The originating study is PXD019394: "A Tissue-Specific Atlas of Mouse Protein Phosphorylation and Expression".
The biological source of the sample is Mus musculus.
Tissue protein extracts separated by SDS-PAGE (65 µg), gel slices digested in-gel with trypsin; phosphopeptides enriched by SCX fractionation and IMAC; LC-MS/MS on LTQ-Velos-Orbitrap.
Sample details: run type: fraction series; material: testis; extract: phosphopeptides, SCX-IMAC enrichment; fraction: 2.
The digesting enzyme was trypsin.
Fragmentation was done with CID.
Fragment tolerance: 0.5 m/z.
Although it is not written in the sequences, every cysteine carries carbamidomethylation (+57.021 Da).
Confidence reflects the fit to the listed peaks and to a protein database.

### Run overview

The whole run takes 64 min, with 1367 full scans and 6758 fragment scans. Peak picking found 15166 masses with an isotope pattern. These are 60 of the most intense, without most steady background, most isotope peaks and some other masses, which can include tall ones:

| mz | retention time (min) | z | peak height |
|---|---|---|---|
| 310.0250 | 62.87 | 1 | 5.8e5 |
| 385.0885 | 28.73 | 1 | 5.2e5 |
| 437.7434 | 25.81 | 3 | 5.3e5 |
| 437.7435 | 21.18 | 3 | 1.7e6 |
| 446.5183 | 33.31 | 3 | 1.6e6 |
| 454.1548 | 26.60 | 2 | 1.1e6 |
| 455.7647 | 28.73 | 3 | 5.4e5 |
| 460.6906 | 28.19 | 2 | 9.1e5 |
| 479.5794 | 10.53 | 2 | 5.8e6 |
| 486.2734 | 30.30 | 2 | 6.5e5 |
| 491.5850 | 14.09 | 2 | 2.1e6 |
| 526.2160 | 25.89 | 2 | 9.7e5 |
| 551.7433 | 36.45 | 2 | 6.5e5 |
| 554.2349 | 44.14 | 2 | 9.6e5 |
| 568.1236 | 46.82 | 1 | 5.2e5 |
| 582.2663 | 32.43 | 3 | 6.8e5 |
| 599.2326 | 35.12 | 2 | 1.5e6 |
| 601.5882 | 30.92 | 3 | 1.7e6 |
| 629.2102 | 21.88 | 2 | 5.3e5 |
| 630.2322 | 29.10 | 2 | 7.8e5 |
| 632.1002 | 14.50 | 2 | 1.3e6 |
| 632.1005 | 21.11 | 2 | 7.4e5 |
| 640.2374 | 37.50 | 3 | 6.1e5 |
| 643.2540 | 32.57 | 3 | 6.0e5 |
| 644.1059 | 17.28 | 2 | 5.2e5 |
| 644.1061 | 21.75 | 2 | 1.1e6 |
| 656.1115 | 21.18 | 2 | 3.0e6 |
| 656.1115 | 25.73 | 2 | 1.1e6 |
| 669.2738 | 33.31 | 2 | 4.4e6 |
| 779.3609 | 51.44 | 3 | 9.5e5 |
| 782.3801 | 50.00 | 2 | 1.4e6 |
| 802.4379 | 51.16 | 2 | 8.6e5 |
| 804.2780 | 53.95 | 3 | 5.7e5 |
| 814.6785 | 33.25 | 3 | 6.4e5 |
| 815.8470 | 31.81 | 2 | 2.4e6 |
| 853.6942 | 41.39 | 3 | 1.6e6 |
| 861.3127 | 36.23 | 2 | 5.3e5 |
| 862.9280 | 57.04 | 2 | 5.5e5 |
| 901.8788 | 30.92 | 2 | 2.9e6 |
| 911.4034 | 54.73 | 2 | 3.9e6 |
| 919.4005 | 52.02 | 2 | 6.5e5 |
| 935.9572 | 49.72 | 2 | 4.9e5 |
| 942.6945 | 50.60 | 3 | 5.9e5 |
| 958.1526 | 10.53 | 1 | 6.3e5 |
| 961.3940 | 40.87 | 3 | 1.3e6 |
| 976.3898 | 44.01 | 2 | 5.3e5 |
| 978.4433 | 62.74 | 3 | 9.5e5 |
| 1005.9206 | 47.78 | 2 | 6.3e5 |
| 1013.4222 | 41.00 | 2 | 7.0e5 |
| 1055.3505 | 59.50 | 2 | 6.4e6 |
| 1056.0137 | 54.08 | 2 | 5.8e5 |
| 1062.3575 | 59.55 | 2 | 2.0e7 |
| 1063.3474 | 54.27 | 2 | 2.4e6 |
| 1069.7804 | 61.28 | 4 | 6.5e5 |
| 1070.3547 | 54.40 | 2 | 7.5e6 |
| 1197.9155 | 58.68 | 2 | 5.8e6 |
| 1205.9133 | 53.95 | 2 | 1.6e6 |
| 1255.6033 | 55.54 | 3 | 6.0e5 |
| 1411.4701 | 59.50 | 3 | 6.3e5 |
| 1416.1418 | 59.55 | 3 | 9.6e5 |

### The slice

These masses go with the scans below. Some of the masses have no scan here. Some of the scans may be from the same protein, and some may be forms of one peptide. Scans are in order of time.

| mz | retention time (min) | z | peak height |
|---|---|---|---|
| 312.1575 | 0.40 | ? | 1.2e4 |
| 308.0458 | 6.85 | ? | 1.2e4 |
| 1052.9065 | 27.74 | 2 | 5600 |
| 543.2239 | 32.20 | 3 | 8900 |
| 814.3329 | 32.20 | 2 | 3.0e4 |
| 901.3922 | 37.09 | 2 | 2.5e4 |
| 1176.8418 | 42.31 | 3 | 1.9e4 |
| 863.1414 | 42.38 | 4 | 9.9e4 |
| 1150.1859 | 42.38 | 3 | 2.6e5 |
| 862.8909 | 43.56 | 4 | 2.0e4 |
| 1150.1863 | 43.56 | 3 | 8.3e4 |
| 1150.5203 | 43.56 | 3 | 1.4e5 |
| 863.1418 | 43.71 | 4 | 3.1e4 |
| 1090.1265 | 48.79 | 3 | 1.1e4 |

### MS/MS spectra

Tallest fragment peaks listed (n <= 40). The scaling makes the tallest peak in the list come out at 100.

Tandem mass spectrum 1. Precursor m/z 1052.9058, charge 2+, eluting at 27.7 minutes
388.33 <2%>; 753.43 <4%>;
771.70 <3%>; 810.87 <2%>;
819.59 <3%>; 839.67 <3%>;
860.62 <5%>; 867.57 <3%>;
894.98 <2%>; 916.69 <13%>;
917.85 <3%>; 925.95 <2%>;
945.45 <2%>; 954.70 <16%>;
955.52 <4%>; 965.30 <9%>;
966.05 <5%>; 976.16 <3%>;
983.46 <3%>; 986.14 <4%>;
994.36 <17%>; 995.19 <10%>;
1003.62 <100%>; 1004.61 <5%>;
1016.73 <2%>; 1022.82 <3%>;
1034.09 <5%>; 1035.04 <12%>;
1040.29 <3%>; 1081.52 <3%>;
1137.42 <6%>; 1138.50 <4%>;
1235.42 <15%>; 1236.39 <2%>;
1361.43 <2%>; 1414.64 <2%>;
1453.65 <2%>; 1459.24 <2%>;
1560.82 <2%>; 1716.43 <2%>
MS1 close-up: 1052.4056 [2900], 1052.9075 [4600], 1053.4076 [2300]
Fragment matches: 388.33 = y4 | 810.87 = y17-H3PO4²⁺ | 839.67 = y18-H3PO4²⁺ | 916.69 = y19²⁺ or y20-H3PO4²⁺ | 965.30 = y20²⁺ | 983.46 = y10-H3PO4 | 1003.62 = parent-H3PO4²⁺ | 1040.29 = y11-H3PO4 | 1081.52 = y10 | 1137.42 = y12-H3PO4 | 1235.42 = y12 | 1236.39 = y12 M+1 | 1361.43 = y14-H3PO4 | 1716.43 = b18
Match: SSPGGASTGS[+79.9663]PGPGS[+79.9663]QEDVGGR selected as M+1
Reliability: 85%
Lower-ranked matches: SSPGGAS[+79.9663]TGSPGPGS[+79.9663]QEDVGGR selected as M+1, probability 10%; SSPGGAST[+79.9663]GSPGPGS[+79.9663]QEDVGGR selected as M+1, probability 5%
Source protein: Microtubule cross-linking factor 1 (Mtcl1, Q3UHU5)

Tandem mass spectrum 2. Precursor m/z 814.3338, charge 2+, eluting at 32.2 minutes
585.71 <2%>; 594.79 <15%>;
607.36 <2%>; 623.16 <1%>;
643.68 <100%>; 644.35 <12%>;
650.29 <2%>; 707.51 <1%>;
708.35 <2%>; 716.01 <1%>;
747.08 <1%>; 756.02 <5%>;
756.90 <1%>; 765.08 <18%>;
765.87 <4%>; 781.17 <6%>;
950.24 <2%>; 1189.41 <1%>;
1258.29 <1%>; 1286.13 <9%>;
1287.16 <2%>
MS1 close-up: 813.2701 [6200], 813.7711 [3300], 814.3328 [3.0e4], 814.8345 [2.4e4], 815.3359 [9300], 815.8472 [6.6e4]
Fragment matches: 594.79 = y11-H3PO4²⁺ | 623.16 = y5 | 643.68 = y11²⁺ | 650.29 = a7 | 708.35 = y12²⁺ | 756.02 = y13-H2O²⁺
Match: VIEPPAAS[+79.9663]CPSS[+79.9663]PR
Reliability: 75%
Lower-ranked matches: VIEPPAAS[+79.9663]CPS[+79.9663]SPR, probability 15%
Source protein: Ral guanine nucleotide dissociation stimulator-like 3 (Rgl3, Q3UYI5)

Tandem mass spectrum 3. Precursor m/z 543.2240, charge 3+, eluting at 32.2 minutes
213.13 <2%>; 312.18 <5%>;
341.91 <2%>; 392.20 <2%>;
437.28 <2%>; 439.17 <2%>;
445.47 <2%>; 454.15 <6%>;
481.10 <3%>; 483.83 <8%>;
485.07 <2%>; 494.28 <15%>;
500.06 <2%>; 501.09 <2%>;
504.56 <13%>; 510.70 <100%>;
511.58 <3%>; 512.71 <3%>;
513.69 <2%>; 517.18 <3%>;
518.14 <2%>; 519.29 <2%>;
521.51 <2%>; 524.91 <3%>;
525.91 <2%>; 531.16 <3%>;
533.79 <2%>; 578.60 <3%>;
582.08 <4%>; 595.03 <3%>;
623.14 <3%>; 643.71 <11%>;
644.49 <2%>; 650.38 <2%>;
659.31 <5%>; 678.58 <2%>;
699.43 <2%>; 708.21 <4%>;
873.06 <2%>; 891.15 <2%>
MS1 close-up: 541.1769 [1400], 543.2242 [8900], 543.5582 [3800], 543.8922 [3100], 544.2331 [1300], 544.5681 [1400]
Fragment matches: 213.13 = b2 | 312.18 = y5²⁺ | 454.15 = b9-H3PO4²⁺ | 494.28 = b9-H2O²⁺ | 510.70 = parent-H3PO4³⁺ | 623.14 = y5 | 643.71 = y11²⁺ | 659.31 = y12-H3PO4²⁺ | 708.21 = y12²⁺
Match: VIEPPAAS[+79.9663]CPSS[+79.9663]PR
Reliability: 80%
Lower-ranked matches: VIEPPAAS[+79.9663]CPS[+79.9663]SPR, probability 20%
Source protein: Ral guanine nucleotide dissociation stimulator-like 3 (Rgl3, Q3UYI5)

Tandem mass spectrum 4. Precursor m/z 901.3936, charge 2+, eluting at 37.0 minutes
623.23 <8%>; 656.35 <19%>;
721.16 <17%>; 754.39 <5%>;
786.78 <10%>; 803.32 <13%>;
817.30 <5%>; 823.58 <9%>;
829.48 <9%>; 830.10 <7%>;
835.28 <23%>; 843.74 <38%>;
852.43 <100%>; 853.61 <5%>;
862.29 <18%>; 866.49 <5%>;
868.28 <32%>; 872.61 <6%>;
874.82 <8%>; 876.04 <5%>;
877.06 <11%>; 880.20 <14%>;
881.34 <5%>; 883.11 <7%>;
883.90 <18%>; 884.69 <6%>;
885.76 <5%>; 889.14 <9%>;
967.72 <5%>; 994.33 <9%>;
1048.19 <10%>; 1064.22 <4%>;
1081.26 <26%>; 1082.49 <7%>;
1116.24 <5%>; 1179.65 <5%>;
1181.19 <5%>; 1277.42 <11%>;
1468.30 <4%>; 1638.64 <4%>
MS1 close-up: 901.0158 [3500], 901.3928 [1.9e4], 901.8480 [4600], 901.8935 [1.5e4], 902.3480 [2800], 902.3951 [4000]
Fragment matches: 623.23 = b6-H3PO4 | 656.35 = y6 | 721.16 = b6 | 786.78 = y14²⁺ | 852.43 = parent-H3PO4²⁺ | 862.29 = y8-H2O | 880.20 = y8 | 994.33 = y9 | 1048.19 = b10-H3PO4 | 1064.22 = y10-NH3 | 1081.26 = y10 | 1179.65 = y12-H3PO4 | 1277.42 = y12 | 1468.30 = b13-NH3 | 1638.64 = b15-NH3
Match: TQQS[+79.9663]PVSNGS[+79.9663]PELGIK
Reliability: 85%
Lower-ranked matches: T[+79.9663]QQSPVSNGS[+79.9663]PELGIK, probability 15%
Source protein: ETS-related transcription factor Elf-2 (Elf2, Q9JHC9)

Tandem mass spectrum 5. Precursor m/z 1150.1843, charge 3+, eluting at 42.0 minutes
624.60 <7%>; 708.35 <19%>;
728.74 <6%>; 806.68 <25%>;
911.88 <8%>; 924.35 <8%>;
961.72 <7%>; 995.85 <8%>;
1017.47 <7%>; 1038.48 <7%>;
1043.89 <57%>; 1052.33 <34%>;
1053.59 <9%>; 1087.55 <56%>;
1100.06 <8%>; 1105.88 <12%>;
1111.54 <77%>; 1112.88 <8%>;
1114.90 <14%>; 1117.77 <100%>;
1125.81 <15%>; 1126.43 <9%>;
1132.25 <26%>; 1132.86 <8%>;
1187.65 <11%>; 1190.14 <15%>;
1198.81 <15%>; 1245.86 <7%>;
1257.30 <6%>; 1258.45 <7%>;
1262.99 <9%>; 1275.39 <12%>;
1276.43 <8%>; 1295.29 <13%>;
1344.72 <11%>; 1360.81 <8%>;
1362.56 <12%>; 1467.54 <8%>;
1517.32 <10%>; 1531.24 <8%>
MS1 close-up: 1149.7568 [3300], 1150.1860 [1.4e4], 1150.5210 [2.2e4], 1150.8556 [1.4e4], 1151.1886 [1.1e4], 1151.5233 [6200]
Fragment matches: 624.60 = y12²⁺ | 708.35 = y13²⁺ | 911.88 = y17²⁺ | 995.85 = y18²⁺ | 1017.47 = b19²⁺ | 1038.48 = y20-H3PO4²⁺ | 1043.89 = y19²⁺ | 1052.33 = y10 | 1087.55 = y20²⁺ | 1117.77 = parent-H3PO4³⁺ | 1187.65 = y22²⁺ | 1190.14 = b22-H2O²⁺ | 1198.81 = b22²⁺ or b23-H3PO4²⁺ | 1257.30 = b12-H2O | 1258.45 = b12-NH3 | 1275.39 = b12 | 1276.43 = b12 M+1 | 1295.29 = y24²⁺ or b24-H2O²⁺ | 1360.81 = b25²⁺ or y26-H3PO4²⁺ | 1362.56 = b13 | 1517.32 = b28²⁺ | 1531.24 = y28²⁺
Match: AQSTNQTQTDSLSPS[+79.9663]PNPVS[+79.9663]PVPLNNPTSGPR
Reliability: 75%
Lower-ranked matches: AQSTNQTQTDSLSPS[+79.9663]PNPVSPVPLNNPTS[+79.9663]GPR, probability 10%
Source protein: Protein boule-like (Boll, Q924M5)

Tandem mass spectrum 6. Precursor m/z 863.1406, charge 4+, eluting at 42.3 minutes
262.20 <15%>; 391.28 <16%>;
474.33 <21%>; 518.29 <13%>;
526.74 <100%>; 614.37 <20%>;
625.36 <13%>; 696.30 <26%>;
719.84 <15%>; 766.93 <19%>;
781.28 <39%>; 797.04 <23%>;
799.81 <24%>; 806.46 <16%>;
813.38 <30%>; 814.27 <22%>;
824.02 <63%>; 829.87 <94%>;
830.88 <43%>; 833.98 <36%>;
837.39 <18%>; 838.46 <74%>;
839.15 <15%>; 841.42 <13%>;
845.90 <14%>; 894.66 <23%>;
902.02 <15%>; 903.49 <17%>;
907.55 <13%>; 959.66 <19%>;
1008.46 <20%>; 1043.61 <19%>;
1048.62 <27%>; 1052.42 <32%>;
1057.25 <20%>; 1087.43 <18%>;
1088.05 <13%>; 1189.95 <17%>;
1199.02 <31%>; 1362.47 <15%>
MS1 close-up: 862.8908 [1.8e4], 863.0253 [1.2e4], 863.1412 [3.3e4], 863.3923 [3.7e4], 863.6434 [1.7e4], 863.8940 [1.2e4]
Fragment matches: 474.33 = a5 | 526.74 = y10²⁺ | 614.37 = y6 | 806.46 = y15²⁺ | 813.38 = b16-H3PO4²⁺ | 838.46 = parent-H3PO4⁴⁺ | 841.42 = b8-H2O | 1008.46 = b19-H2O²⁺ | 1052.42 = y10 | 1087.43 = y20²⁺ | 1189.95 = b22-H2O²⁺ | 1199.02 = b22²⁺ | 1362.47 = b13
Match: AQSTNQTQTDSLSPS[+79.9663]PNPVS[+79.9663]PVPLNNPTSGPR selected as M+1
Reliability: 40%
Lower-ranked matches: AQSTNQTQTDSLS[+79.9663]PSPNPVS[+79.9663]PVPLNNPTSGPR selected as M+1, probability 10%
Source protein: Protein boule-like (Boll, Q924M5), if the peptide is right

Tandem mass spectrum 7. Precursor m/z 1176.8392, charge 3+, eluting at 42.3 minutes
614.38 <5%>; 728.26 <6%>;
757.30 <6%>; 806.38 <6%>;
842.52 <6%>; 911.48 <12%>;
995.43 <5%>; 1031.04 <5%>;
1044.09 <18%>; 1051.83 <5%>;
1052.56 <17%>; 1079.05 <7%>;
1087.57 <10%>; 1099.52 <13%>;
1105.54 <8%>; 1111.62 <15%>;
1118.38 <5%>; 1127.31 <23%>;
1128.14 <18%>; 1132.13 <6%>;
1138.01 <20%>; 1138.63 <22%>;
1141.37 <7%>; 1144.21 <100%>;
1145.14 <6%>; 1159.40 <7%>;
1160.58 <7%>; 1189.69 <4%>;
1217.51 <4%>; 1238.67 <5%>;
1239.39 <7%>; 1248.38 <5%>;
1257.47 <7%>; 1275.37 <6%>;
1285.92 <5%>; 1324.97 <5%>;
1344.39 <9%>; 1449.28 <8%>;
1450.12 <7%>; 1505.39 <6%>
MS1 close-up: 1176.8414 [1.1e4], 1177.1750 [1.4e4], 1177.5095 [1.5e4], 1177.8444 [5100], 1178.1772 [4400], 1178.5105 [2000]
Fragment matches: 614.38 = y6 | 728.26 = y7 | 757.30 = y15-H3PO4²⁺ | 806.38 = y15²⁺ | 1044.09 = y19²⁺ | 1052.56 = y10 | 1118.38 = y20-H2O²⁺ | 1127.31 = y20²⁺ | 1144.21 = parent-H3PO4³⁺ | 1257.47 = b12-H2O | 1275.37 = b12 | 1344.39 = b13-H3PO4 or b24²⁺ | 1449.28 = b26-H2O²⁺
Match: AQSTNQTQTDSLS[+79.9663]PS[+79.9663]PNPVS[+79.9663]PVPLNNPTSGPR
Reliability: 65%
Lower-ranked matches: AQS[+79.9663]TNQTQTDSLSPS[+79.9663]PNPVS[+79.9663]PVPLNNPTSGPR, probability 5%; AQSTNQT[+79.9663]QTDSLSPS[+79.9663]PNPVS[+79.9663]PVPLNNPTSGPR, probability 5%
Source protein: Protein boule-like (Boll, Q924M5), if the peptide is right

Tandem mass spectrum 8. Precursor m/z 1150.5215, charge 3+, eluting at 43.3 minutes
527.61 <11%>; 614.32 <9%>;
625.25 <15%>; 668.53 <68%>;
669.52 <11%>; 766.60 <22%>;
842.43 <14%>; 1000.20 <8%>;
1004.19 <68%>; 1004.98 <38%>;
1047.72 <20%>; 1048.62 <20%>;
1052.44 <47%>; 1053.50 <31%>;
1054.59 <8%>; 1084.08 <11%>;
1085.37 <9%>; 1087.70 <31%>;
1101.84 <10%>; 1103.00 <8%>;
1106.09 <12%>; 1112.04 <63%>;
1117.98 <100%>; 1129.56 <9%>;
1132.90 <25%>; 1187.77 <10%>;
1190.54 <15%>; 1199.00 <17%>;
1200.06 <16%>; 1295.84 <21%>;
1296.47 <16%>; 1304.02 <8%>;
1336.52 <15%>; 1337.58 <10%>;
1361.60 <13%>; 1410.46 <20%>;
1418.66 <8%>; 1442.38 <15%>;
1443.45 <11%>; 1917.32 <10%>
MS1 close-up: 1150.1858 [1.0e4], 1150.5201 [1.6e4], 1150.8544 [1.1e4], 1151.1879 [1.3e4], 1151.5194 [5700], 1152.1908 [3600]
Fragment matches: 614.32 = y6 | 625.25 = y12²⁺ | 668.53 = y13²⁺ | 766.60 = y15²⁺ | 842.43 = y8 | 1004.19 = y19²⁺ | 1048.62 = b19-H2O²⁺ | 1052.44 = y10 | 1053.50 = y10 M+1 | 1087.70 = y20²⁺ | 1117.98 = parent-H3PO4³⁺ | 1187.77 = y22²⁺ | 1199.00 = b22²⁺ or b23-H3PO4²⁺ | 1295.84 = y24²⁺ | 1304.02 = b24²⁺ | 1410.46 = y26²⁺ | 1442.38 = b13 | 1443.45 = b13 M+1
Match: AQSTNQTQTDSLS[+79.9663]PS[+79.9663]PNPVSPVPLNNPTSGPR selected as M+1
Reliability: 20%
Lower-ranked matches: AQSTNQTQTDS[+79.9663]LSPS[+79.9663]PNPVSPVPLNNPTSGPR selected as M+1, probability 20%; AQS[+79.9663]TNQTQTDSLSPS[+79.9663]PNPVSPVPLNNPTSGPR selected as M+1, probability 10%; AQSTNQTQT[+79.9663]DSLSPS[+79.9663]PNPVSPVPLNNPTSGPR selected as M+1, probability 10%
Source protein: Protein boule-like (Boll, Q924M5), if the peptide is right

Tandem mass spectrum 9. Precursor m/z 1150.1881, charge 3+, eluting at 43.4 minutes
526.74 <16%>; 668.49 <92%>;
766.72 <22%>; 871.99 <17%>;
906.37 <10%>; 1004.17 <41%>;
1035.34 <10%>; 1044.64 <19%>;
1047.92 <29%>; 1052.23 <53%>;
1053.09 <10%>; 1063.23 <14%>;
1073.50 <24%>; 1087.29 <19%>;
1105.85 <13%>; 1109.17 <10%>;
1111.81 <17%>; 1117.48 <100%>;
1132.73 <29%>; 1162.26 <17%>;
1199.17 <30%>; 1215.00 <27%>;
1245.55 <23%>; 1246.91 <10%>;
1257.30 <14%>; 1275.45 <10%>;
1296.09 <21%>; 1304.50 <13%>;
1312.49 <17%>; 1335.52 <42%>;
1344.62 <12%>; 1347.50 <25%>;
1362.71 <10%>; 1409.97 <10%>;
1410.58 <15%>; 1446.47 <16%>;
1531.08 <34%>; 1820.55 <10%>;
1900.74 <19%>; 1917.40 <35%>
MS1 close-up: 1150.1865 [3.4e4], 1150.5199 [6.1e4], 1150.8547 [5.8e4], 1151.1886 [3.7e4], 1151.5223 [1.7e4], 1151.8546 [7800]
Fragment matches: 526.74 = y10²⁺ | 668.49 = y13²⁺ | 871.99 = y17²⁺ | 906.37 = y18-H3PO4²⁺ | 1004.17 = y19²⁺ | 1035.34 = y10-NH3 | 1052.23 = y10 | 1053.09 = y10 M+1 | 1087.29 = y20²⁺ | 1117.48 = parent-H3PO4³⁺ | 1162.26 = b11 | 1199.17 = b22²⁺ | 1245.55 = y23²⁺ | 1257.30 = b12-H2O | 1275.45 = b12 | 1304.50 = b24²⁺ | 1312.49 = b25-H3PO4²⁺ | 1335.52 = y13 | 1410.58 = y26²⁺ | 1531.08 = y28²⁺ | 1917.40 = b17
Match: AQSTNQTQTDSLS[+79.9663]PS[+79.9663]PNPVSPVPLNNPTSGPR
Reliability: 85%
Source protein: Protein boule-like (Boll, Q924M5)

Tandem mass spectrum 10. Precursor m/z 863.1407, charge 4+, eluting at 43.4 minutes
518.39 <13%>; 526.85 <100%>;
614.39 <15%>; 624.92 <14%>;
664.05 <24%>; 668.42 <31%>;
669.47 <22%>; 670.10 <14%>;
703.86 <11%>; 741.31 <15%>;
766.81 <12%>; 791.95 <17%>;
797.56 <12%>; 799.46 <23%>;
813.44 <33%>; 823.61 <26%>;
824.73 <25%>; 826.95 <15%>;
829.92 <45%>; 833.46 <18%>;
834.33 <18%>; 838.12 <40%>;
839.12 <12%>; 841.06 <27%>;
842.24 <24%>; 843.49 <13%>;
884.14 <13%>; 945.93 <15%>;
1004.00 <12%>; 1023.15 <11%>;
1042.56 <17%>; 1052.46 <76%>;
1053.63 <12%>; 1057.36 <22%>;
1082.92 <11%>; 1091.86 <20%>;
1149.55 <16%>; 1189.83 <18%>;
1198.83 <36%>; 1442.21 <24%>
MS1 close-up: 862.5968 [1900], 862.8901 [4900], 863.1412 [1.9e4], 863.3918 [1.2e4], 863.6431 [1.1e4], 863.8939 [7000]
Fragment matches: 526.85 = y10²⁺ | 614.39 = y6 | 624.92 = y12²⁺ | 668.42 = y13²⁺ | 823.61 = y16²⁺ | 838.12 = parent-H3PO4⁴⁺ | 1004.00 = y19²⁺ | 1052.46 = y10 | 1053.63 = y10 M+1 | 1057.36 = b19²⁺ or b10-H2O | 1091.86 = b20-H2O²⁺ | 1149.55 = b21²⁺ | 1198.83 = b22²⁺
Match: AQSTNQTQTDSLS[+79.9663]PS[+79.9663]PNPVSPVPLNNPTSGPR selected as M+1
Reliability: 30%
Lower-ranked matches: AQS[+79.9663]TNQTQTDSLSPS[+79.9663]PNPVSPVPLNNPTSGPR selected as M+1, probability 15%; AQSTNQTQTDS[+79.9663]LSPS[+79.9663]PNPVSPVPLNNPTSGPR selected as M+1, probability 10%; AQST[+79.9663]NQTQTDSLSPS[+79.9663]PNPVSPVPLNNPTSGPR selected as M+1, probability 5%
Source protein: Protein boule-like (Boll, Q924M5), if the peptide is right

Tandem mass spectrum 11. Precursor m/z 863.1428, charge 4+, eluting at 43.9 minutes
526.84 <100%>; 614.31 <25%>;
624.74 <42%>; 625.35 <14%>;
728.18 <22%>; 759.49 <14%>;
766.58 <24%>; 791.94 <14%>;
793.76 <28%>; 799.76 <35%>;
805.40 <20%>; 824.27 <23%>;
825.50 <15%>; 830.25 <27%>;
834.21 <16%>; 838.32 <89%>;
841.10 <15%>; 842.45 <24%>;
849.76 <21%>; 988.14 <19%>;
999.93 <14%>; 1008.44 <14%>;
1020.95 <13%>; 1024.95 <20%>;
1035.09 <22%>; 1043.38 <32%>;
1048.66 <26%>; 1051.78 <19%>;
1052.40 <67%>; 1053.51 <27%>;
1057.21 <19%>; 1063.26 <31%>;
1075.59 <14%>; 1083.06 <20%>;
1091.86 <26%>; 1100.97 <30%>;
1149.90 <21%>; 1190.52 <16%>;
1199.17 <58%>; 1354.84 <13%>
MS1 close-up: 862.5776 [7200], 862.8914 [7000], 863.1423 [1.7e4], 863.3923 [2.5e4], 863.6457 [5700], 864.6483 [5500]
Fragment matches: 526.84 = y10²⁺ | 614.31 = y6 | 624.74 = y12²⁺ | 728.18 = y7 | 766.58 = y15²⁺ | 824.27 = y8-H2O | 838.32 = parent-H3PO4⁴⁺ | 842.45 = y8 | 1051.78 = b20-H3PO4²⁺ | 1052.40 = y10 | 1053.51 = y10 M+1 | 1075.59 = b10 | 1091.86 = b20-H2O²⁺ | 1100.97 = b20²⁺ | 1149.90 = b22-H3PO4²⁺ or b21²⁺ | 1199.17 = b22²⁺
Match: AQSTNQTQTDSLS[+79.9663]PS[+79.9663]PNPVSPVPLNNPTSGPR selected as M+1
Reliability: 25%
Lower-ranked matches: AQSTNQTQTDS[+79.9663]LS[+79.9663]PSPNPVSPVPLNNPTSGPR selected as M+1, probability 10%; AQSTNQTQTDS[+79.9663]LSPS[+79.9663]PNPVSPVPLNNPTSGPR selected as M+1, probability 5%
Source protein: Protein boule-like (Boll, Q924M5), if the peptide is right

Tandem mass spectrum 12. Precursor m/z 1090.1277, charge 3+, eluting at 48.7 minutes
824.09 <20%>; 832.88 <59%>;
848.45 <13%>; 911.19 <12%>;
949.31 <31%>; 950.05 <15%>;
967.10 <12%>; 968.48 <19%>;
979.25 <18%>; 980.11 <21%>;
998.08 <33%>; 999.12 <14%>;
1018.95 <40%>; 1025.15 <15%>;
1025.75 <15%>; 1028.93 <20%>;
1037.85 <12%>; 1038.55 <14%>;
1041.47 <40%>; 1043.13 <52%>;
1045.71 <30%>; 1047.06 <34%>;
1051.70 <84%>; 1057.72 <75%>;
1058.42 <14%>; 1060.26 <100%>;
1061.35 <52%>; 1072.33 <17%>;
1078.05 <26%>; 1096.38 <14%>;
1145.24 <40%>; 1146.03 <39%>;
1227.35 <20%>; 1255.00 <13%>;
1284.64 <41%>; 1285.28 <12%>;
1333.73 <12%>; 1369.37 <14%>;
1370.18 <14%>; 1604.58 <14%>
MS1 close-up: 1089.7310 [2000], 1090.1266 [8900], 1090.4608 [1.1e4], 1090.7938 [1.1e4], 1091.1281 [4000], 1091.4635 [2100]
Fragment matches: 832.88 = y13²⁺ | 968.48 = y16²⁺ | 979.25 = b9 | 1038.55 = y18-H2O²⁺ | 1047.06 = y19-H3PO4²⁺ or y18²⁺ | 1057.72 = parent-H3PO4³⁺ | 1096.38 = y19²⁺ or y20-H3PO4²⁺ | 1145.24 = y20²⁺ | 1227.35 = y21²⁺ | 1284.64 = y22²⁺ | 1333.73 = b13 | 1604.58 = b16
Match: TEATQGLDYVPSAGTIS[+79.9663]PTS[+79.9663]S[+79.9663]LEEDKGFK
Reliability: 45%
Lower-ranked matches: TEATQGLDYVPSAGTIS[+79.9663]PT[+79.9663]SS[+79.9663]LEEDKGFK, probability 20%; TEATQGLDYVPSAGT[+79.9663]IS[+79.9663]PTSS[+79.9663]LEEDKGFK, probability 5%; TEATQGLDYVPSAGTIS[+79.9663]PT[+79.9663]S[+79.9663]SLEEDKGFK, probability 5%
Source protein: Microtubule-associated protein 1A (Map1a, Q9QYR6), if the peptide is right

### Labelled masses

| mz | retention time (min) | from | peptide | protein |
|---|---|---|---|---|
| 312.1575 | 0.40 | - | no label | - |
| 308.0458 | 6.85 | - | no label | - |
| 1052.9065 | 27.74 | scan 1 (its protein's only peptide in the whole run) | SSPGGASTGS[+79.9663]PGPGS[+79.9663]QEDVGGR selected as M+1 (site uncertain) | Mtcl1 (rests on one peptide) |
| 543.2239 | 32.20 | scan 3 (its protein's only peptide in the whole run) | VIEPPAAS[+79.9663]CPSS[+79.9663]PR (site uncertain) | Rgl3 (rests on one peptide) |
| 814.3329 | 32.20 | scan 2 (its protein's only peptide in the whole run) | VIEPPAAS[+79.9663]CPSS[+79.9663]PR (site uncertain) | Rgl3 (rests on one peptide) |
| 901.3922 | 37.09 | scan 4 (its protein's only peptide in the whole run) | TQQS[+79.9663]PVSNGS[+79.9663]PELGIK (site uncertain) | Elf2 (rests on one peptide) |
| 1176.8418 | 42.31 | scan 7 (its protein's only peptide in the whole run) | AQSTNQTQTDSLS[+79.9663]PS[+79.9663]PNPVS[+79.9663]PVPLNNPTSGPR (uncertain) | Boll, if the peptide is right (rests on one peptide) |
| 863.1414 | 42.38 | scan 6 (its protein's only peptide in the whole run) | AQSTNQTQTDSLSPS[+79.9663]PNPVS[+79.9663]PVPLNNPTSGPR selected as M+1 (only a guess) | Boll, if the peptide is right (rests on one peptide) |
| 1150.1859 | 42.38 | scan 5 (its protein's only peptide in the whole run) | AQSTNQTQTDSLSPS[+79.9663]PNPVS[+79.9663]PVPLNNPTSGPR (site uncertain) | Boll (rests on one peptide) |
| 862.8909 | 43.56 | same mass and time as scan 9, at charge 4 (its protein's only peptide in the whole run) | AQSTNQTQTDSLS[+79.9663]PS[+79.9663]PNPVSPVPLNNPTSGPR | Boll (rests on one peptide) |
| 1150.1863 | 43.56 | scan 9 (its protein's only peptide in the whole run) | AQSTNQTQTDSLS[+79.9663]PS[+79.9663]PNPVSPVPLNNPTSGPR | Boll (rests on one peptide) |
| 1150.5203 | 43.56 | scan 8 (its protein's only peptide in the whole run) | AQSTNQTQTDSLS[+79.9663]PS[+79.9663]PNPVSPVPLNNPTSGPR selected as M+1 (only a guess) | Boll, if the peptide is right (rests on one peptide) |
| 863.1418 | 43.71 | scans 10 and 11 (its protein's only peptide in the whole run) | AQSTNQTQTDSLS[+79.9663]PS[+79.9663]PNPVSPVPLNNPTSGPR selected as M+1 (only a guess) | Boll, if the peptide is right (rests on one peptide) |
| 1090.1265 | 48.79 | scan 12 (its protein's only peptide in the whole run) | TEATQGLDYVPSAGTIS[+79.9663]PTS[+79.9663]S[+79.9663]LEEDKGFK (only a guess) | Map1a, if the peptide is right (rests on one peptide) |